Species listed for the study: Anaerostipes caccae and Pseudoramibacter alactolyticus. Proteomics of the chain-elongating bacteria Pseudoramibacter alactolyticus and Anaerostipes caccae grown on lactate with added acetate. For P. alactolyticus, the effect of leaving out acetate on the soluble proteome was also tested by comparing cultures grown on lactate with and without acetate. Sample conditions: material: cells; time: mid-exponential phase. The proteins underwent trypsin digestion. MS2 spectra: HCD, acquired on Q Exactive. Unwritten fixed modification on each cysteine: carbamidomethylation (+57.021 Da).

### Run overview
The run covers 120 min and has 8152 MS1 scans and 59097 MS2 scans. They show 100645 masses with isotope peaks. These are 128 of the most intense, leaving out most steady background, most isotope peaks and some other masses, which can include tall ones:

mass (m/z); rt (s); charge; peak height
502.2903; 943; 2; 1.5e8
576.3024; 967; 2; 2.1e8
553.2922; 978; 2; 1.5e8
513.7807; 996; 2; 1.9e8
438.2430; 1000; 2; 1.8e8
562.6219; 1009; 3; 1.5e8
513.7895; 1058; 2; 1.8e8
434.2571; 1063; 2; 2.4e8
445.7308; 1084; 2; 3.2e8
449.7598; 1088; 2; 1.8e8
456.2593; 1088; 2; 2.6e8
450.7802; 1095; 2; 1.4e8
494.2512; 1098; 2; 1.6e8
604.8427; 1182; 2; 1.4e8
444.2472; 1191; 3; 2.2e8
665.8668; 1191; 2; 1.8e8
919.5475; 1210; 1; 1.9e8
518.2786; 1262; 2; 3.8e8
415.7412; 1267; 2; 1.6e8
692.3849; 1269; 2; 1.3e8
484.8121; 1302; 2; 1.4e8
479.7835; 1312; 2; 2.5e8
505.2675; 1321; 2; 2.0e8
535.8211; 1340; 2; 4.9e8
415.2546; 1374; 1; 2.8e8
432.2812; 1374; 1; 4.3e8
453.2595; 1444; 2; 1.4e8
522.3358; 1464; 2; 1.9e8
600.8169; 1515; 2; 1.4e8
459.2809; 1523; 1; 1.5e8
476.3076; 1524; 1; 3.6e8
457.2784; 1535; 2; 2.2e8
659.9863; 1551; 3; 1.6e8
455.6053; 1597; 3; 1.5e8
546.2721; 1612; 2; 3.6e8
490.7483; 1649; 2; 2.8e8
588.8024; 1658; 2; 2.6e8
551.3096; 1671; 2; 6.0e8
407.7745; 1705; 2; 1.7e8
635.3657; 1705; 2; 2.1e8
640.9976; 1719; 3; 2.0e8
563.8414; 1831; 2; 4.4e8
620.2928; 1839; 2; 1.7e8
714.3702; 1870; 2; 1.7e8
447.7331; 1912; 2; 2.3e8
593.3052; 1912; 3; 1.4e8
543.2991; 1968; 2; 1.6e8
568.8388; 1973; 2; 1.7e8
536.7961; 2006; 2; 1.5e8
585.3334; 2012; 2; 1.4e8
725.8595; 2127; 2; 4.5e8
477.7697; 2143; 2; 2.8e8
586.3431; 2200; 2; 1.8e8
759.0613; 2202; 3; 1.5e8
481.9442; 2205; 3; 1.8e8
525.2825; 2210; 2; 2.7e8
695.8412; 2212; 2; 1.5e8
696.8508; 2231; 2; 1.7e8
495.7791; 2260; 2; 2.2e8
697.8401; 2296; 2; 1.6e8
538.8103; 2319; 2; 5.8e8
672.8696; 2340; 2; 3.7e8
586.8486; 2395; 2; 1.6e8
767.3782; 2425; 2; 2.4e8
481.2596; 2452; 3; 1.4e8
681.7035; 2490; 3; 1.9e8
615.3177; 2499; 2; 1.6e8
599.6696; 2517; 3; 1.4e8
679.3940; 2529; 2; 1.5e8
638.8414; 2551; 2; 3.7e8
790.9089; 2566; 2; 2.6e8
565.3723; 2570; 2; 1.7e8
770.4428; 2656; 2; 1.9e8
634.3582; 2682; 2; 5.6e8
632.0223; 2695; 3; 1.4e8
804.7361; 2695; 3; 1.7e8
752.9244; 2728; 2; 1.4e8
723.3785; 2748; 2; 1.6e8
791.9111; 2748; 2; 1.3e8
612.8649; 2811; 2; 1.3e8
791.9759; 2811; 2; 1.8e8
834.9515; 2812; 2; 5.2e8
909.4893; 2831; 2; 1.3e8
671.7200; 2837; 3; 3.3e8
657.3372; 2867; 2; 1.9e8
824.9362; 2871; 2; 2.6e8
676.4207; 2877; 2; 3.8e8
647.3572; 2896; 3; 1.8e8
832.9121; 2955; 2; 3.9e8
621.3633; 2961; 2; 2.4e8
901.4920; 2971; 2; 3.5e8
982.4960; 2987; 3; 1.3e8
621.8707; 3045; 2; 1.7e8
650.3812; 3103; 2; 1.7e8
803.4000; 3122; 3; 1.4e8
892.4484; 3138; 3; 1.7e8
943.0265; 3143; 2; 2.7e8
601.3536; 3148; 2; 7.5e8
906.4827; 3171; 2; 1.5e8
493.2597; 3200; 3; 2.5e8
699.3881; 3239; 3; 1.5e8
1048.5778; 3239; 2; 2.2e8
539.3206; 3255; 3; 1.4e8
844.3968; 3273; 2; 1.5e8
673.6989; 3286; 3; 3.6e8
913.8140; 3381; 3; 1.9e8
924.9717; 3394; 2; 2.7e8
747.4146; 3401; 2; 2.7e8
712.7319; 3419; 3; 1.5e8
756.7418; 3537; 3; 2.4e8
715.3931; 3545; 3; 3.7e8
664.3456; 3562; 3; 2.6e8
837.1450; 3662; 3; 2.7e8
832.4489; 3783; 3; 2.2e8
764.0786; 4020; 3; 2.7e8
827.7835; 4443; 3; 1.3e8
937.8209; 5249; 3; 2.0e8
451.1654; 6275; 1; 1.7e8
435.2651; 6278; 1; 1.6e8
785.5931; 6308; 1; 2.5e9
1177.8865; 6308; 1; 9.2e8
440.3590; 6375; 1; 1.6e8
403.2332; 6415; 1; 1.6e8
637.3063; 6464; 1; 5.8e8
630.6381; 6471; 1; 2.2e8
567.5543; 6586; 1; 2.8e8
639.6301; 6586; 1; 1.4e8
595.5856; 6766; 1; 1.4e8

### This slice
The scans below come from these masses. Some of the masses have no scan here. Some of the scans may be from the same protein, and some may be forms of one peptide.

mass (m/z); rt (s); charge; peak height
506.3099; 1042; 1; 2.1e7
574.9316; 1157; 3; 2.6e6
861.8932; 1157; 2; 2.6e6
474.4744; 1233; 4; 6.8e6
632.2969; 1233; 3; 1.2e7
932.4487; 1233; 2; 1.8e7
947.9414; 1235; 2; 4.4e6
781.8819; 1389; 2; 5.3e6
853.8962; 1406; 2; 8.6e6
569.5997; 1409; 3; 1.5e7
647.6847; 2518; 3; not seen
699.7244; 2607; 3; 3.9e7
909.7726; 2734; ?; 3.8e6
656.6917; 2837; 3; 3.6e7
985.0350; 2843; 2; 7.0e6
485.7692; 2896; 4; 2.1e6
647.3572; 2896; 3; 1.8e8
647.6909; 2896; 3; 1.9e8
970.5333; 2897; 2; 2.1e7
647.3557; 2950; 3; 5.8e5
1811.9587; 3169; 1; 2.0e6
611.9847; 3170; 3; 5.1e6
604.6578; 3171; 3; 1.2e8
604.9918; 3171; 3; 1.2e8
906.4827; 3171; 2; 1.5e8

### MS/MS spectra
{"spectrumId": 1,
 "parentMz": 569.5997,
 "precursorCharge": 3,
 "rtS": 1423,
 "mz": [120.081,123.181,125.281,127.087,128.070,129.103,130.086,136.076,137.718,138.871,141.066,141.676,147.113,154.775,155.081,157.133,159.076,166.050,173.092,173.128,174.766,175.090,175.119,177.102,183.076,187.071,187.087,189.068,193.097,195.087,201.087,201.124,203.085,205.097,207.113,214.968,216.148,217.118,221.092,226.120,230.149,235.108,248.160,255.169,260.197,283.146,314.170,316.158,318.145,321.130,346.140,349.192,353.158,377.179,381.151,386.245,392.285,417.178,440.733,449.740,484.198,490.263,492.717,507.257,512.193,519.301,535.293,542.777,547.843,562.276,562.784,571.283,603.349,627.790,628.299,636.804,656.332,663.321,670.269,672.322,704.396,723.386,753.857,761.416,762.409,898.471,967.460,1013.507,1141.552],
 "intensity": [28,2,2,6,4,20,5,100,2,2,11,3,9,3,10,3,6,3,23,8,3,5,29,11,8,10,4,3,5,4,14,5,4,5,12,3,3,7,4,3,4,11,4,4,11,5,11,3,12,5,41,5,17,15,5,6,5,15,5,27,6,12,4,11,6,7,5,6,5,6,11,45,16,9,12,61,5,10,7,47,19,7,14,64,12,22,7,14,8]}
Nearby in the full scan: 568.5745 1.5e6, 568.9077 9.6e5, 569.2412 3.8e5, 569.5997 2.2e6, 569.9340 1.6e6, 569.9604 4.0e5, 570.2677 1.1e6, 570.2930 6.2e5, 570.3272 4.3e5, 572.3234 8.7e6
Peak annotations:
imm(Y)	136.076
y7	761.416
y12++	636.804
y13++	672.322
y11++	571.283
b3-H2O	346.140
y1	175.119
y8++	449.740
a2	173.092
y8	898.471
y6	704.396
y5	603.349
y3	377.179
b4-H2O	417.178
b2	201.087
y9	1013.507
y14++	753.857
y4	490.263
AY-CO internal	207.113
y12-NH3++	628.299
AY internal	235.108
GT-H2O internal	141.066
y9++	507.257
AD internal	187.071
y13-H2O++	663.321
y12-H2O++	627.790
y11	1141.552
IS-CO internal	173.128
b2-H2O	183.076
GT internal	159.076
y10++	542.777
y11-H2O++	562.276
y8-H2O++	440.733
GADH internal	381.151
IS internal	201.124
AM-CO internal	175.090
AM internal	203.085
HG internal	195.087
MG internal	189.068
Hits:
1. EAYAMGADHGTLISDR, 99%

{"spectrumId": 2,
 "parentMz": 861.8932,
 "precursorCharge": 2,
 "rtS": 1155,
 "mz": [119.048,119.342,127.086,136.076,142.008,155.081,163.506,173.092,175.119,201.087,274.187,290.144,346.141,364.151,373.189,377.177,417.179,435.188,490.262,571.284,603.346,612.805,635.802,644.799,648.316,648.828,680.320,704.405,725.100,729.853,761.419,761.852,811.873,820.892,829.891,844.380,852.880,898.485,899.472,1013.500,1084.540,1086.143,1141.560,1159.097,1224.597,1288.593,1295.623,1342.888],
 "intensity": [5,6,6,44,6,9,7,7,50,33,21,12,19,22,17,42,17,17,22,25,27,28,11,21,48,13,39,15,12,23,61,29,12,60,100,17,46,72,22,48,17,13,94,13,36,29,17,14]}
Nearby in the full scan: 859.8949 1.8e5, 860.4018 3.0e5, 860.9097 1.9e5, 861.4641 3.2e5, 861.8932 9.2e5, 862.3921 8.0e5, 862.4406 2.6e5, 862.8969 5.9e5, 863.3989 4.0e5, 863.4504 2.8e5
Against scan 1, this peptide measures about 15.99 Da heavier. Shared peaks include scan 1's y3, y4, y5, y7, y8, y9, y11 and y11++. Moved by the same mass, divided by the ion's charge: that scan's y12++ to 644.799, y13++ to 680.320, y14++ to 761.852.
Peak annotations:
p-CH4SO++	829.891
y11	1141.560
y8	898.485
y7	761.419
y1	175.119
y9	1013.500
y13-CH4SO++	648.316
p-H2O++	852.880
imm(Y)	136.076
y3	377.177
y13++	680.320
y12-CH4SO	1224.597
b2	201.087
y14++	761.852
y12	1288.593
y12-CH4SO++	612.805
y5	603.346
y11++	571.284
y14-CH4SO++	729.853
b3	364.151
y4	490.262
y12++	644.799
b3-H2O	346.141
y10	1084.540
b4-H2O	417.179
b4	435.188
y2	290.144
y12-H2O++	635.802
a2	173.092
Hits:
1. EAYAM(ox)GADHGTLISDR, 99%

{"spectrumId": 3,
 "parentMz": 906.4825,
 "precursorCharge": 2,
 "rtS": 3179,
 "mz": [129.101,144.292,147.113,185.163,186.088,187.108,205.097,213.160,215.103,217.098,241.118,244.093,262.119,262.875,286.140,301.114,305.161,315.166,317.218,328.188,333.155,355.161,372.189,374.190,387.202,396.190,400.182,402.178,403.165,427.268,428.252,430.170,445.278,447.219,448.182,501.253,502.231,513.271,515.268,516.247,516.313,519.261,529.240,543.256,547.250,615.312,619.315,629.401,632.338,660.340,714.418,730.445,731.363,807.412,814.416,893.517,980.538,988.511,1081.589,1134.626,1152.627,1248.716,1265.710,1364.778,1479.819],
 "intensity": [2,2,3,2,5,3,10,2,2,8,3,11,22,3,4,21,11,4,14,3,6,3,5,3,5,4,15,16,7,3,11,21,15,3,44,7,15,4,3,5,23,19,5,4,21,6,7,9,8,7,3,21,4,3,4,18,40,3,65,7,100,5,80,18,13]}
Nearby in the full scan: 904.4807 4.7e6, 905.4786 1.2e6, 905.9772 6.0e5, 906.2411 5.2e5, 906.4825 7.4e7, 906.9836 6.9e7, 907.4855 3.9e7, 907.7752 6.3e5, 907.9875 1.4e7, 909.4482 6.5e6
Peak annotations:
y11	1152.627
y12	1265.710
y10	1081.589
b5	448.182
y9	980.538
y5	516.313
b3	262.119
b6	547.250
GGAD internal	301.114
b5-H2O	430.170
y7	730.445
y13	1364.778
y8	893.517
y4	445.278
y3	317.218
GAD internal	244.093
y4-NH3	428.252
a4	305.161
b2	205.097
y6	629.401
a7	632.338
b7	660.340
y11-H2O	1134.626
b4	333.155
b6-H2O	529.240
QG internal	186.088
b9-H2O	814.416
ADV internal	286.140
y4-H2O	427.268
DVL internal	328.188
DV-CO internal	187.108
y1	147.113
VL internal	213.160
y1-H2O	129.101
VL-CO internal	185.163
DV internal	215.103
Hits:
1. FGGADVLATSYTLAQGIK, 99%

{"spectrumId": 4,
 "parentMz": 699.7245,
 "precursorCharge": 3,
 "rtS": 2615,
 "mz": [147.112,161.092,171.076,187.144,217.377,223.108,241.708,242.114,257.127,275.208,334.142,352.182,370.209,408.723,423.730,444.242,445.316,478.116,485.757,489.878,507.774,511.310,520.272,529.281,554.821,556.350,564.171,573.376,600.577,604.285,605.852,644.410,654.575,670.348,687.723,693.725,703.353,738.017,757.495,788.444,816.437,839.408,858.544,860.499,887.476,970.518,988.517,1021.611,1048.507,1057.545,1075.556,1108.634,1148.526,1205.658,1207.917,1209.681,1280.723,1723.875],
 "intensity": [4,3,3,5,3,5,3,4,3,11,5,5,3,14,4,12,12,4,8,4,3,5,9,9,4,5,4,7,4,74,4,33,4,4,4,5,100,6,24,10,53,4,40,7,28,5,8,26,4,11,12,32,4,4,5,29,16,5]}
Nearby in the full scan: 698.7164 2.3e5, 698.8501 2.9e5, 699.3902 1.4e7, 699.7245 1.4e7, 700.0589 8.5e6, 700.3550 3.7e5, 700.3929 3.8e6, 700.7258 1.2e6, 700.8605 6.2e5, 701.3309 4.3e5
Peak annotations:
b7	703.353
b6	604.285
b8	816.437
y8	858.544
y6	644.410
y10	1108.634
y11	1209.681
b9	887.476
y9	1021.611
y7	757.495
y12	1280.723
b8++	408.723
b11	1075.556
b9++	444.242
y4	445.316
y2	275.208
b11-H2O	1057.545
a8	788.444
b11-H2O++	529.281
b10-H2O++	485.757
b10	988.517
y5	573.376
y19++	970.518
y9++	511.310
p-NH3+++	693.725
y5-NH3	556.350
b7++	352.182
y1	147.112
y10++	554.821
LAQG internal	370.209
AQG internal	257.127
Hits:
1. RFGGADVLATSYTLAQGIKK as its M+1 isotope, 99%

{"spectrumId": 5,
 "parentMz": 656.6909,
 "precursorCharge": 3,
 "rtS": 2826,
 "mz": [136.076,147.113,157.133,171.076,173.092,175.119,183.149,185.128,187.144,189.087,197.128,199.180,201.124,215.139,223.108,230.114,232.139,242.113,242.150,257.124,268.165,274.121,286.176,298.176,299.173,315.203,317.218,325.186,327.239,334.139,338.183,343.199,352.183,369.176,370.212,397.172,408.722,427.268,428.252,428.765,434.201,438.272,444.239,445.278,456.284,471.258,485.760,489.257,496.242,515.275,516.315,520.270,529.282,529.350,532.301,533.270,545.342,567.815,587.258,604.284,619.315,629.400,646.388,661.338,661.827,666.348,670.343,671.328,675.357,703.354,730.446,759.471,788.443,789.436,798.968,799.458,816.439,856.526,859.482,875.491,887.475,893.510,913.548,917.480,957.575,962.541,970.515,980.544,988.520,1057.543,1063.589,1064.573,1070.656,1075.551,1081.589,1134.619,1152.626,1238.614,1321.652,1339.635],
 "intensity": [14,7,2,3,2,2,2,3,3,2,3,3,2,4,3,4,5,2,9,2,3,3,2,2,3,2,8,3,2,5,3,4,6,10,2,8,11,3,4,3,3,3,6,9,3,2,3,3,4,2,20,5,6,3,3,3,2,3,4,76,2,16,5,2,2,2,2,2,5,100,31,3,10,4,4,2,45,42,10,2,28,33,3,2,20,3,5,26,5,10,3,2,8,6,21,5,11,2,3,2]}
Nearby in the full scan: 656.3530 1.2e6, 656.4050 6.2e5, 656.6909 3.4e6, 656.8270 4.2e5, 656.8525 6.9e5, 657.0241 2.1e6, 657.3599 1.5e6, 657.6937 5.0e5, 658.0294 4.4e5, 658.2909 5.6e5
Against scan 3, this peptide measures about 156.10 Da heavier. The peaks in common include that scan's y4, y5, y6, y7, y8, y9, y10 and y11. Shifted by that mass: scan 3's b4 to 489.257 (b5 here), b5 to 604.284 (b6 here), b6 to 703.354 (b7 here), b7 to 816.439 (b8 here).
Peak annotations:
b7	703.354
b6	604.284
b8	816.439
y8	893.510
y7	730.446
b9	887.475
y9	980.544
y10	1081.589
y5	516.315
y6	629.400
imm(Y)	136.076
b8++	408.722
y11	1152.626
b11-H2O	1057.543
a8	788.443
a9	859.482
y4	445.278
y3	317.218
y1	147.113
b7++	352.183
b11	1075.551
b9++	444.239
b10	988.520
b10-H2O	970.515
y11-H2O	1134.619
a7	675.357
y4-NH3	428.252
TL internal	215.139
b6-NH3	587.258
y9-H2O	962.541
LAT-H2O internal	268.165
b13-H2O	1321.652
y11-H2O++	567.815
TL-H2O internal	197.128
LA internal	185.128
b10-H2O++	485.760
TS-H2O internal	171.076
QGI internal	299.173
TL-CO internal	187.144
b5	489.257
y4-H2O	427.268
y10-H2O	1063.589
AT internal	173.092
LAT internal	286.176
y10-NH3	1064.573
b13-H2O++	661.338
y6++	315.203
y8-H2O	875.491
b13++	670.343
TS internal	189.087
LA-CO internal	157.133
AQG internal	257.124
b13-NH3++	661.827
b12	1238.614
Hits:
1. RFGGADVLATSYTLAQGIK, 99%

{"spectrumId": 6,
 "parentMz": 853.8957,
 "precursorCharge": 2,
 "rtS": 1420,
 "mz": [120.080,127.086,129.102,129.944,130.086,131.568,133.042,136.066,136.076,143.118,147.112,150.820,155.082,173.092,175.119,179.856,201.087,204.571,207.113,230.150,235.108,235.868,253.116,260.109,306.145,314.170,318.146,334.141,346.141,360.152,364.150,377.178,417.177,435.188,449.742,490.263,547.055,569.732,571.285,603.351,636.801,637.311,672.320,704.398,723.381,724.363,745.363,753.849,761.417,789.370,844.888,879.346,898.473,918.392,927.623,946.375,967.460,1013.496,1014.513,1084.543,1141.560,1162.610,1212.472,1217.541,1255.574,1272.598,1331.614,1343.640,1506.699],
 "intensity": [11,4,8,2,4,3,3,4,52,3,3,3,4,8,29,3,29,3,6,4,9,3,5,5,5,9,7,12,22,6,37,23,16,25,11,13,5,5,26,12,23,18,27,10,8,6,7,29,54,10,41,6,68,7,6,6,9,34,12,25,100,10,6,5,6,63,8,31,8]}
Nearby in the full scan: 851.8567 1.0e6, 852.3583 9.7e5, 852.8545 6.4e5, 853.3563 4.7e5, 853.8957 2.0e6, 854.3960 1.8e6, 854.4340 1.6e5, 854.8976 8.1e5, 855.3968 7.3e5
The same neutral mass as scan 1, in a different charge state and at about the same time. Recurring here: that scan's y8, y8++, y9, y11, y11++, y12++, y13++ and y14++.
Peak annotations:
y11	1141.560
y8	898.473
y12	1272.598
y7	761.417
imm(Y)	136.076
p-H2O++	844.888
b3	364.150
y9	1013.496
y13	1343.640
y14++	753.849
b2	201.087
y1	175.119
y13++	672.320
y11++	571.285
b4	435.188
y10	1084.543
y12++	636.801
y3	377.178
b3-H2O	346.141
b4-H2O	417.177
y4	490.263
y5	603.351
y8++	449.742
y6	704.398
y15++	789.370
AY internal	235.108
y14	1506.699
a2	173.092
y12-NH3	1255.574
b9	946.375
y3-NH3	360.152
AY-CO internal	207.113
b12	1217.541
AMG internal	260.109
AYA internal	306.145
Hits:
1. EAYAMGADHGTLISDR, 99%

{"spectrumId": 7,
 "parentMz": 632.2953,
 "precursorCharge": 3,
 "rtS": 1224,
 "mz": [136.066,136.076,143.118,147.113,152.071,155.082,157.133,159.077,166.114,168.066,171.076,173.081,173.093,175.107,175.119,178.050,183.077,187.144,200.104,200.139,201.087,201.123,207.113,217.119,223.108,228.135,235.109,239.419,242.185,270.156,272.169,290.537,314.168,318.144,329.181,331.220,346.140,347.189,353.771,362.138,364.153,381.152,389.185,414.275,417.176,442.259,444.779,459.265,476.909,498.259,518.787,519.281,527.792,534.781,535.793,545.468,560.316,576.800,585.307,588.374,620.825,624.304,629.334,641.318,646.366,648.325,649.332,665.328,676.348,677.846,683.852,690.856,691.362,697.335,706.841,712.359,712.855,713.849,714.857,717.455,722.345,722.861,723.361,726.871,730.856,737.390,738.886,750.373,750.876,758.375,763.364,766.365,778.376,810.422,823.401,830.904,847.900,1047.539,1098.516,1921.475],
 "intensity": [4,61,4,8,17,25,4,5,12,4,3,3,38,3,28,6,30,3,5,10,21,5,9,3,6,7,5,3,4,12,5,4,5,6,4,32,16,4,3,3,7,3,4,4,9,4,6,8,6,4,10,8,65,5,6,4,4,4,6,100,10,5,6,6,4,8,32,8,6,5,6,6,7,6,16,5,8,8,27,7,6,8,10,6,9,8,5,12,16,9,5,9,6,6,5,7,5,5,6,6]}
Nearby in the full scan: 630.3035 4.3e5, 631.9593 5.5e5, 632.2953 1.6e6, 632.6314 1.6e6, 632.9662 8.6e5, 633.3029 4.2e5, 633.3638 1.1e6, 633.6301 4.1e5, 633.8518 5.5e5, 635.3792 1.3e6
Relative to scan 1, this peptide measures about 188.09 Da heavier. Recurring here: scan 1's b2 and y1. Moved by the same mass, divided by the ion's charge: that scan's y12++ to 730.856 (y13++ here), y13++ to 766.365 (y14++ here), y14++ to 847.900 (y15++ here).
Peak annotations:
y9++	527.792
imm(Y)	136.076
a2	173.093
y12++	649.332
y2	331.220
b2-H2O	183.077
y1	175.119
b2	201.087
b3-H2O	346.140
y2++	166.114
y11++	620.825
y9-H2O++	518.787
b4-H2O	417.176
y14++	766.365
AY-CO internal	207.113
y13++	730.856
y9-NH3++	519.281
y8++	459.265
b3	364.153
y13-NH3++	722.345
y10++	585.307
y5-NH3	629.334
IS internal	201.123
y15++	847.900
GT internal	159.077
AY internal	235.109
y10-NH3++	576.800
y5	646.366
GADH internal	381.152
Hits:
1. EAYAM(diox)GADHGTLISDRR, 90%

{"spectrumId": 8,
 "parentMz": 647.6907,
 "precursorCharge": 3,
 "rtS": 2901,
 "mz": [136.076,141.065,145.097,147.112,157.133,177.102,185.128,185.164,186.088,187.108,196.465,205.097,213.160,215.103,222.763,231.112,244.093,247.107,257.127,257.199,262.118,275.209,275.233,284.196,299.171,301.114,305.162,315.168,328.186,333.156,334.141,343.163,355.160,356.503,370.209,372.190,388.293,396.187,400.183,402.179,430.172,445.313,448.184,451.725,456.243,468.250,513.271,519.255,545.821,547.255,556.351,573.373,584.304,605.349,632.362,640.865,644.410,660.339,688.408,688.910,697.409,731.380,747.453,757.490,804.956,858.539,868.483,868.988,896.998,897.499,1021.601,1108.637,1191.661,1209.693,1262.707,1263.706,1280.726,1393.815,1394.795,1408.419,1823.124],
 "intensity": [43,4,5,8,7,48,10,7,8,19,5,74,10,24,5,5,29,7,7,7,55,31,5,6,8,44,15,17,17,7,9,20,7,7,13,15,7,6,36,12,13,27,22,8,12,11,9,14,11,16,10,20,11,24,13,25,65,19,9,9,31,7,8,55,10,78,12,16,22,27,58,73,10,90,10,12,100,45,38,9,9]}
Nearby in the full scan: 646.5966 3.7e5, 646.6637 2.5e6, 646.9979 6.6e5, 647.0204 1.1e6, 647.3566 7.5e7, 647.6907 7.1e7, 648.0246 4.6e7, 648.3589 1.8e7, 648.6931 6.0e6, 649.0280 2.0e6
Peak annotations:
y12	1280.726
y11	1209.693
y8	858.539
b2	205.097
y10	1108.637
y6	644.410
y9	1021.601
b3	262.118
y7	757.490
a2	177.102
y13	1393.815
GGAD internal	301.114
imm(Y)	136.076
y2	275.209
y13++	697.409
GAD internal	244.093
y18++ isotope	897.499
y4	445.313
y12++	640.865
y11++	605.349
DV internal	215.103
b5	448.184
y18++	896.998
GADV internal	343.163
y5	573.373
b7	660.339
DV-CO internal	187.108
DVL internal	328.186
y17++ isotope	868.988
b6	547.255
a4	305.162
a6	519.255
LAQG internal	370.209
b5-H2O	430.172
y12-NH3	1263.706
y17++	868.483
y10-H2O++	545.821
VL internal	213.160
LA internal	185.128
y12-H2O	1262.707
y11-H2O	1191.661
y5-NH3	556.351
y13-H2O++ isotope	688.910
y13-H2O++	688.408
QG internal	186.088
QGI internal	299.171
y1	147.112
y2-H2O	257.199
AQG internal	257.127
VL-CO internal	185.164
LA-CO internal	157.133
b8	731.380
b4	333.156
y3	388.293
VLA internal	284.196
Hits:
1. FGGADVLATSYTLAQGIKK as its M+1 isotope, 99%

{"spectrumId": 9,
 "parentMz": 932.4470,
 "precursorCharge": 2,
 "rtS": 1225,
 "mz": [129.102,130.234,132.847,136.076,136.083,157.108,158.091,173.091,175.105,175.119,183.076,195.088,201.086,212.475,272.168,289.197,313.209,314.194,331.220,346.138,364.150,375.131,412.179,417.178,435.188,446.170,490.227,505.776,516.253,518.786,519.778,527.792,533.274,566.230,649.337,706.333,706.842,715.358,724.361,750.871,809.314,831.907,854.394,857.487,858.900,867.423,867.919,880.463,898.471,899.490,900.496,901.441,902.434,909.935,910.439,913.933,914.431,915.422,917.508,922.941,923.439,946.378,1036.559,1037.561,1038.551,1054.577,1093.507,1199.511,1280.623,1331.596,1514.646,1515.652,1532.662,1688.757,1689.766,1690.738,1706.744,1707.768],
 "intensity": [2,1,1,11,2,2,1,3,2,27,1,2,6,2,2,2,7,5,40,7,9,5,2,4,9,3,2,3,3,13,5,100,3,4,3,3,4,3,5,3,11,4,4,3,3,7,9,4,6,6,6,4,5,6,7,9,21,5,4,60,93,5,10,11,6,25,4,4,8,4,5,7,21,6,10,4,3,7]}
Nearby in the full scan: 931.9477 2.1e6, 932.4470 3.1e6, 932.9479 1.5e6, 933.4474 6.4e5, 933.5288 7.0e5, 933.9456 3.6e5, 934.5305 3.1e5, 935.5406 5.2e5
Peak annotations:
y9++	527.792
p-NH3++	923.439
p-H2O++	922.941
y2	331.220
y1	175.119
y9	1054.577
b15	1532.662
y9-H2O++	518.786
imm(Y)	136.076
y9-NH3	1037.561
b8	809.314
y9-H2O	1036.559
b16 isotope	1689.766
b4	435.188
y16++ isotope	867.919
b3	364.150
y12-NH3	1280.623
b3-H2O	346.138
b15-H2O isotope	1515.652
y16++	867.423
y2-H2O	313.209
y8-NH3	900.496
b2	201.086
y8-H2O	899.490
b16	1688.757
b15-H2O	1514.646
y2-NH3	314.194
b9	946.378
MGAD internal	375.131
b5	566.230
y15++	831.907
b4-H2O	417.178
b12-H2O	1199.511
y8	917.508
y4-NH3	516.253
y12++	649.337
a2	173.091
y16-NH3++	858.900
y4	533.274
y13-NH3++	706.333
y1-H2O	157.108
HG internal	195.088
b2-H2O	183.076
y1-NH3	158.091
Hits:
1. EAYAMGADHGTLISDRR as its M+1 isotope, 99%

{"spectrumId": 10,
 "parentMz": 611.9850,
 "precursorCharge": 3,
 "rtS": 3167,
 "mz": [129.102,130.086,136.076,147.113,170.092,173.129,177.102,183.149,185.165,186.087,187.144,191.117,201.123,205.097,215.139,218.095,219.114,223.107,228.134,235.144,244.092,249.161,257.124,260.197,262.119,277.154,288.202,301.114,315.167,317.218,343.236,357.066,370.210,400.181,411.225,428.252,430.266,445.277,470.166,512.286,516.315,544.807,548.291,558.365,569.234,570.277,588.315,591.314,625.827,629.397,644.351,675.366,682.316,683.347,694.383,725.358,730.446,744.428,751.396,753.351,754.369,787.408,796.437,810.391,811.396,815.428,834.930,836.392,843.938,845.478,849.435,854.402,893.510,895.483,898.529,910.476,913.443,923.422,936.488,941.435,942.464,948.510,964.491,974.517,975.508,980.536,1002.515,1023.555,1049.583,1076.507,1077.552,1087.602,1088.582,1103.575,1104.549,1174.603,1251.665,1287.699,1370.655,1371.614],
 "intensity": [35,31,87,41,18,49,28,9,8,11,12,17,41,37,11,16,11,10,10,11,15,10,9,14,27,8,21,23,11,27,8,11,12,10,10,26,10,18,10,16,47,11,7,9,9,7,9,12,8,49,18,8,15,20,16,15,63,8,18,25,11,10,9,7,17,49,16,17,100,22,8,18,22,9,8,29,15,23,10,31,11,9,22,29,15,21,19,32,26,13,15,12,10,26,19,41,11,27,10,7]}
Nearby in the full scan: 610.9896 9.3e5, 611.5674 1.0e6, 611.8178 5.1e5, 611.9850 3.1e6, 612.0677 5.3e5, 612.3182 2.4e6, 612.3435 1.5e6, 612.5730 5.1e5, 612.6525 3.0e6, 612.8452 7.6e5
Compared with scan 3, the neutral mass is about 21.98 Da heavier. Recurring here: scan 3's y1, y3, y4, y5, y6, y7, y8 and y9. Moved by the same mass: that scan's b5 to 470.166, b6 to 569.234, b7 to 682.316.
Peak annotations:
y17++	843.938
imm(Y)	136.076
y7	730.446
y16++	815.428
y6	629.397
y5	516.315
y1	147.113
b2	205.097
y1-H2O	129.102
b10	941.435
y1-NH3	130.086
a2	177.102
y3	317.218
b3	262.119
y4-NH3	428.252
b8	753.351
b10-H2O	923.422
y8	893.510
y9	980.536
y4	445.277
b9	854.402
y14++	751.396
b9-H2O	836.392
y17-H2O++	834.930
b7	682.316
a10	913.443
a8	725.358
y2	260.197
TL-CO internal	187.144
LAQG internal	370.210
TL internal	215.139
QG internal	186.087
b5	470.166
b6	569.234
AQG internal	257.124
Hits:
1. FGGADVLATSYTLAQGIK with a sodium ion in place of a proton (+21.982 Da); the site is not settled, 90%

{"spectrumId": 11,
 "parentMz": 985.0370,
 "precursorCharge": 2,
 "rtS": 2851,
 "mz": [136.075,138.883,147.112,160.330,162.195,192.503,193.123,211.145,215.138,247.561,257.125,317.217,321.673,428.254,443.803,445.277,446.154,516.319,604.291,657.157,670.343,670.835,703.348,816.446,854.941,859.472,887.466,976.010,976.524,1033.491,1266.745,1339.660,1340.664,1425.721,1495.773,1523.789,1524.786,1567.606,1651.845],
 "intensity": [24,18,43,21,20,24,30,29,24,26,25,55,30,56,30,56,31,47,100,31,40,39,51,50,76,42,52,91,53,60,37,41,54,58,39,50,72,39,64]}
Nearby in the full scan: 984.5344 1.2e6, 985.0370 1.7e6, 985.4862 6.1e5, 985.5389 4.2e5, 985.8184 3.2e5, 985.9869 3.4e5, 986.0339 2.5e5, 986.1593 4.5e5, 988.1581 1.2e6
Peak annotations:
b6	604.291
p-NH3++	976.010
b17++	854.941
b15 isotope	1524.786
b16	1651.845
y4-NH3	428.254
y4	445.277
y3	317.217
b13 isotope	1340.664
b9	887.466
b7	703.348
b15	1523.789
b8	816.446
y5	516.319
y1	147.112
b13	1339.660
b13++	670.343
AQG internal	257.125
TL internal	215.138
imm(Y)	136.075
Hits:
1. RFGGADVLATSYTLAQGIK as its M+1 isotope, 99%

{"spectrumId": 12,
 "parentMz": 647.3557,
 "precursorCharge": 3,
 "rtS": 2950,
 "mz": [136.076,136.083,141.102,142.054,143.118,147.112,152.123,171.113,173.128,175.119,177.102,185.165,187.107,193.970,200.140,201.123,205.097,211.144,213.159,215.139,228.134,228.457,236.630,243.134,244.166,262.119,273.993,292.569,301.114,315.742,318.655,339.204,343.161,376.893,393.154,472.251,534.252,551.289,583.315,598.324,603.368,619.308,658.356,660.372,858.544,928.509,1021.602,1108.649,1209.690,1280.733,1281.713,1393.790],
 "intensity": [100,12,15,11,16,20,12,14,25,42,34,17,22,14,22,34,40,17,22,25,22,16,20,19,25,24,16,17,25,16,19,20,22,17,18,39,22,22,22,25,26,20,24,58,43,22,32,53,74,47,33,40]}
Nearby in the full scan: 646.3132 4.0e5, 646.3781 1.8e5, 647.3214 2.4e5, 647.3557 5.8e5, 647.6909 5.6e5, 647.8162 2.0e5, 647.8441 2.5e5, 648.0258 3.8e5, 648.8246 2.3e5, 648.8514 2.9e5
Against scan 3, the neutral mass is about 128.09 Da heavier. The peaks in common include that scan's b2, b3 and y1. Shifted by that mass: that scan's y7 to 858.544 (y8 here), y8 to 1021.602 (y9 here), y9 to 1108.649 (y10 here), y10 to 1209.690 (y11 here), y11 to 1280.733 (y12 here).
Peak annotations:
imm(Y)	136.076
y11	1209.690
y10	1108.649
y12	1280.733
y8	858.544
b2	205.097
y13	1393.790
a2	177.102
y9	1021.602
GGAD internal	301.114
b3	262.119
GADV internal	343.161
y1	147.112
Hits:
1. FGGADVLATSYTLAQGIKK, 99%

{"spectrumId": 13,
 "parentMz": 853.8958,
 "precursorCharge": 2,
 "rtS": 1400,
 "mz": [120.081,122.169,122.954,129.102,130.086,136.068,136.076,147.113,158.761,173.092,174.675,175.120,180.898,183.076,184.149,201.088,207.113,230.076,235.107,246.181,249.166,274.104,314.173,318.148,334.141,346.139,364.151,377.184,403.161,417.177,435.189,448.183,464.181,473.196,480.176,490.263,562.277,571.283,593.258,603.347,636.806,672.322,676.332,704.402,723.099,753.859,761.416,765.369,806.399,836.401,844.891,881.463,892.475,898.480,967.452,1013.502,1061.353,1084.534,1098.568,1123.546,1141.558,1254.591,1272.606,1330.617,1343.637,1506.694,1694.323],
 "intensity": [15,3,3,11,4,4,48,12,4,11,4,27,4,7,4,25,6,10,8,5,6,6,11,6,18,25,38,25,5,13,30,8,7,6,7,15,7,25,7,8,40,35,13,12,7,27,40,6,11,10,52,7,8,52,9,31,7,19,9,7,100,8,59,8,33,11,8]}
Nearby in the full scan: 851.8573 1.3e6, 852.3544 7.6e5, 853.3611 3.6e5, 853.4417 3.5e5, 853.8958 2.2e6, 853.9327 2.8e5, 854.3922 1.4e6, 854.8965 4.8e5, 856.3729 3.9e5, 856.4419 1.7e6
Same precursor as scan 6 and at about the same time. Shared peaks include that scan's y11, y11++, y12, y12++, y13, y13++, y14 and y14++.
Peak annotations:
y11	1141.558
y12	1272.606
y8	898.480
p-H2O++	844.891
imm(Y)	136.076
y7	761.416
y12++	636.806
b3	364.151
y13++	672.322
y13	1343.637
y9	1013.502
b4	435.189
y1	175.120
y14++	753.859
y3	377.184
b2	201.088
b3-H2O	346.139
y11++	571.283
y10	1084.534
y4	490.263
b4-H2O	417.177
y6	704.402
y14	1506.694
a2	173.092
AY internal	235.107
y12-H2O	1254.591
b13	1330.617
y5	603.347
y11-H2O	1123.546
b2-H2O	183.076
y11-H2O++	562.277
AY-CO internal	207.113
Hits:
1. EAYAMGADHGTLISDR, 99%

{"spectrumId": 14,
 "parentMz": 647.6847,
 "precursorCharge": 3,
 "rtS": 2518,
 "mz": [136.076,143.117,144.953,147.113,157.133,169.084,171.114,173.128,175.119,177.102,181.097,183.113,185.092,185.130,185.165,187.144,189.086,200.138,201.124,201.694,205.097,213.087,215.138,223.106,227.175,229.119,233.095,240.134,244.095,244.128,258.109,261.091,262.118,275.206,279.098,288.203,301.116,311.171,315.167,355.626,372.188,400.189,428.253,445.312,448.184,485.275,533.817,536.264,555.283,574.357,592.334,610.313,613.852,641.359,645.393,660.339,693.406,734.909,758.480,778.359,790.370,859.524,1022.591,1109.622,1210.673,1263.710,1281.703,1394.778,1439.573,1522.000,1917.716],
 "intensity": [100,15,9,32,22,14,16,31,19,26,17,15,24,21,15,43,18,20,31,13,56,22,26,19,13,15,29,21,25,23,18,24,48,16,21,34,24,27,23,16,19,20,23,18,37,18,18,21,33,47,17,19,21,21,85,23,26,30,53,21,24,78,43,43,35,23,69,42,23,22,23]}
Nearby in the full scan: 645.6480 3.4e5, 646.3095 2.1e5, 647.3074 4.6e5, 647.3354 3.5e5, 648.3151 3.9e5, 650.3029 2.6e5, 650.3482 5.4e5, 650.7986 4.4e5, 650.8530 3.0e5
Compared with scan 12, this peptide measures about 0.99 Da heavier. The peaks in common include that scan's b2, b3 and y1. Shifted by that mass: that scan's y8 to 859.524, y9 to 1022.591, y10 to 1109.622, y11 to 1210.673, y12 to 1281.703.
Peak annotations:
imm(Y)	136.076
y6	645.393
y8	859.524
y12	1281.703
b2	205.097
y7	758.480
b3	262.118
y5	574.357
y10	1109.622
y9	1022.591
TL-CO internal	187.144
y13	1394.778
b5	448.184
y11	1210.673
y1	147.113
TL internal	215.138
a2	177.102
GAD internal	244.095
GGAD internal	301.116
y12-H2O	1263.710
Q(deam)GIK internal	428.253
b7	660.339
LA-CO internal	157.133
LA internal	185.130
y12++	641.359
AQ(deam)G internal	258.109
TS internal	189.086
y4	445.312
GI internal	171.114
y2	275.206
GI-CO internal	143.117
Hits:
1. FGGADVLATSYTLAQ(deam)GIKK, 99%

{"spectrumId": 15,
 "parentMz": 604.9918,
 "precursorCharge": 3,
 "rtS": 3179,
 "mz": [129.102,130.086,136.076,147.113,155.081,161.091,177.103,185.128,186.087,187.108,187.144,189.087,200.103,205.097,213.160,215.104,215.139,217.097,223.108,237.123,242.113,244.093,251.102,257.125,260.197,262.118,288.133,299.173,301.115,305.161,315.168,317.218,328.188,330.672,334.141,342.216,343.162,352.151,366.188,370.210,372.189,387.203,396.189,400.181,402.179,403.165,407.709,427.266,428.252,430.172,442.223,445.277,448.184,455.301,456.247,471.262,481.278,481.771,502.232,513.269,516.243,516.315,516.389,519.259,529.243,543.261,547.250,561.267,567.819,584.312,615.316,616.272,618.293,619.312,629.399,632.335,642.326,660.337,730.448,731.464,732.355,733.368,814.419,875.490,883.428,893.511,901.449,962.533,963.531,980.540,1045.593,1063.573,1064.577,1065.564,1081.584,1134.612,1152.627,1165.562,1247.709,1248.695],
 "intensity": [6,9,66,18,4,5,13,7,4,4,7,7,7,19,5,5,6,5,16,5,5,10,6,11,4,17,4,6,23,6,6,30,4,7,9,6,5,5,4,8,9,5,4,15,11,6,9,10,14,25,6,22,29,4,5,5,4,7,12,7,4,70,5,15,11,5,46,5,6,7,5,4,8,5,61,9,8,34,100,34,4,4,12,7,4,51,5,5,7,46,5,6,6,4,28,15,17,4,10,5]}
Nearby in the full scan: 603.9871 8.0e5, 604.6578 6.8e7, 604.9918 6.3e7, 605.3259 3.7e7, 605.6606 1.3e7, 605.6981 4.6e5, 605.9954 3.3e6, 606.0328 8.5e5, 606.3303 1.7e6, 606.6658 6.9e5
Peak annotations:
y7	730.448
y5	516.315
imm(Y)	136.076
y6	629.399
y8	893.511
b6	547.250
y9	980.540
b7	660.337
y3	317.218
b5	448.184
y10	1081.584
b5-H2O	430.172
GGAD internal	301.115
y4	445.277
b2	205.097
y1	147.113
b3	262.118
y11	1152.627
SY-CO internal	223.108
a6	519.259
y11-H2O	1134.612
y4-NH3	428.252
a2	177.103
b6-H2O	529.243
AQG internal	257.125
y12-H2O	1247.709
GAD internal	244.093
y4-H2O	427.266
TSY-H2O internal	334.141
y1-NH3	130.086
LAQG internal	370.210
b7-H2O	642.326
TL-CO internal	187.144
y9-H2O++	481.771
LA internal	185.128
TS internal	189.087
AQ internal	200.103
y9-H2O isotope	963.531
TL internal	215.139
y10-H2O isotope	1064.577
y1-H2O	129.102
QGI internal	299.173
SY internal	251.102
y10-H2O	1063.573
TSY internal	352.151
y12-NH3	1248.695
b10-H2O	901.449
y9-H2O	962.533
TS-CO internal	161.091
VL internal	213.160
DV internal	215.104
GADV internal	343.162
b12-H2O	1165.562
QG internal	186.087
DVL internal	328.188
DV-CO internal	187.108
y2	260.197
Hits:
1. FGGADVLATSYTLAQGIK as its M+1 isotope, 99%

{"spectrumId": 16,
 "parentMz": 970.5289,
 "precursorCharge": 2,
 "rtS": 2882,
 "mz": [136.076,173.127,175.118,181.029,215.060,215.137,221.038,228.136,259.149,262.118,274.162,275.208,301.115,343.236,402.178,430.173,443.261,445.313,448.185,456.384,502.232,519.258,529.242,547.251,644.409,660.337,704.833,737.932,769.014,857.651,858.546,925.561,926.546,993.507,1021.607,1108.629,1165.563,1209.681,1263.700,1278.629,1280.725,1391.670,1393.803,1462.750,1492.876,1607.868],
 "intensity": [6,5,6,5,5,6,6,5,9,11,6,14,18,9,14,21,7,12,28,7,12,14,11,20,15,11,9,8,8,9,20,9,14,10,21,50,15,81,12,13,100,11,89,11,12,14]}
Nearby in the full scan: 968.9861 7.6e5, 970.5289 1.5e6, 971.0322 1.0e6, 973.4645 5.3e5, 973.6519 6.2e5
Same neutral mass as scan 12, at another charge. Recurring here: scan 12's b3, y8, y9, y10, y11, y12 and y13.
Peak annotations:
y12	1280.725
y13	1393.803
y11	1209.681
y10	1108.629
b5	448.185
b5-H2O	430.173
y9	1021.607
b6	547.251
y8	858.546
GGAD internal	301.115
y6	644.409
b12-H2O	1165.563
y2	275.208
a6	519.258
b13-H2O	1278.629
y4	445.313
y14	1492.876
y12-NH3	1263.700
b3	262.118
b6-H2O	529.242
b7	660.337
y14-H2O++	737.932
imm(Y)	136.076
TL internal	215.137
Hits:
1. FGGADVLATSYTLAQGIKK, 99%

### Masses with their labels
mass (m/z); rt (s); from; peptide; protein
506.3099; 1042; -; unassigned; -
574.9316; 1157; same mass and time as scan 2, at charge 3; EAYAM(ox)GADHGTLISDR; Electron transfer flavoprotein small subunit (B0MCQ9)
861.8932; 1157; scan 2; EAYAM(ox)GADHGTLISDR; Electron transfer flavoprotein small subunit (B0MCQ9)
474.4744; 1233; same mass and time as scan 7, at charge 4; EAYAM(diox)GADHGTLISDRR; Electron transfer flavoprotein small subunit (B0MCQ9)
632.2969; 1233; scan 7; EAYAM(diox)GADHGTLISDRR; Electron transfer flavoprotein small subunit (B0MCQ9)
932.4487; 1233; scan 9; EAYAMGADHGTLISDRR as its M+1 isotope; Electron transfer flavoprotein small subunit (B0MCQ9)
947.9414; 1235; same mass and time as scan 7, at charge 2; EAYAM(diox)GADHGTLISDRR; Electron transfer flavoprotein small subunit (B0MCQ9)
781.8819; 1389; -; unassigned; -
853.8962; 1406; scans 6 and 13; EAYAMGADHGTLISDR; Electron transfer flavoprotein small subunit (B0MCQ9)
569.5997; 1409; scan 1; EAYAMGADHGTLISDR; Electron transfer flavoprotein small subunit (B0MCQ9)
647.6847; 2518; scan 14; FGGADVLATSYTLAQ(deam)GIKK; Electron transfer flavoprotein small subunit (B0MCQ9)
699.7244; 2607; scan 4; RFGGADVLATSYTLAQGIKK as its M+1 isotope; Electron transfer flavoprotein small subunit (B0MCQ9)
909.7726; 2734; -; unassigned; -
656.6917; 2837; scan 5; RFGGADVLATSYTLAQGIK; Electron transfer flavoprotein small subunit (B0MCQ9)
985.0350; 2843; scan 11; RFGGADVLATSYTLAQGIK as its M+1 isotope; Electron transfer flavoprotein small subunit (B0MCQ9)
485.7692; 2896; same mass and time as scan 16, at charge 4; FGGADVLATSYTLAQGIKK; Electron transfer flavoprotein small subunit (B0MCQ9)
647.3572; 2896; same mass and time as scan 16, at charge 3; FGGADVLATSYTLAQGIKK; Electron transfer flavoprotein small subunit (B0MCQ9)
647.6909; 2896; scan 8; FGGADVLATSYTLAQGIKK as its M+1 isotope; Electron transfer flavoprotein small subunit (B0MCQ9)
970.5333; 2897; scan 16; FGGADVLATSYTLAQGIKK; Electron transfer flavoprotein small subunit (B0MCQ9)
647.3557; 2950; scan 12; FGGADVLATSYTLAQGIKK; Electron transfer flavoprotein small subunit (B0MCQ9)
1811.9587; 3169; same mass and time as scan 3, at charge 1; FGGADVLATSYTLAQGIK; Electron transfer flavoprotein small subunit (B0MCQ9)
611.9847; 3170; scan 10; FGGADVLATSYTLAQGIK, carrying a sodium ion in place of a proton (+21.982 Da) at an undetermined site; Electron transfer flavoprotein small subunit (B0MCQ9)
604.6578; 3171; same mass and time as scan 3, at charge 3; FGGADVLATSYTLAQGIK; Electron transfer flavoprotein small subunit (B0MCQ9)
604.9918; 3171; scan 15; FGGADVLATSYTLAQGIK as its M+1 isotope; Electron transfer flavoprotein small subunit (B0MCQ9)
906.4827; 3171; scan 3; FGGADVLATSYTLAQGIK; Electron transfer flavoprotein small subunit (B0MCQ9)

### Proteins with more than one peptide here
- Scans 1, 2, 3, 4, 5, 6, 7, 8, 9, 10, 11, 12, 13, 14, 15 and 16: 6 peptides of Electron transfer flavoprotein small subunit (ANACAC_01351, B0MCQ9, Anaerostipes caccae). These scans cover residues 96-131 of its 286 residues.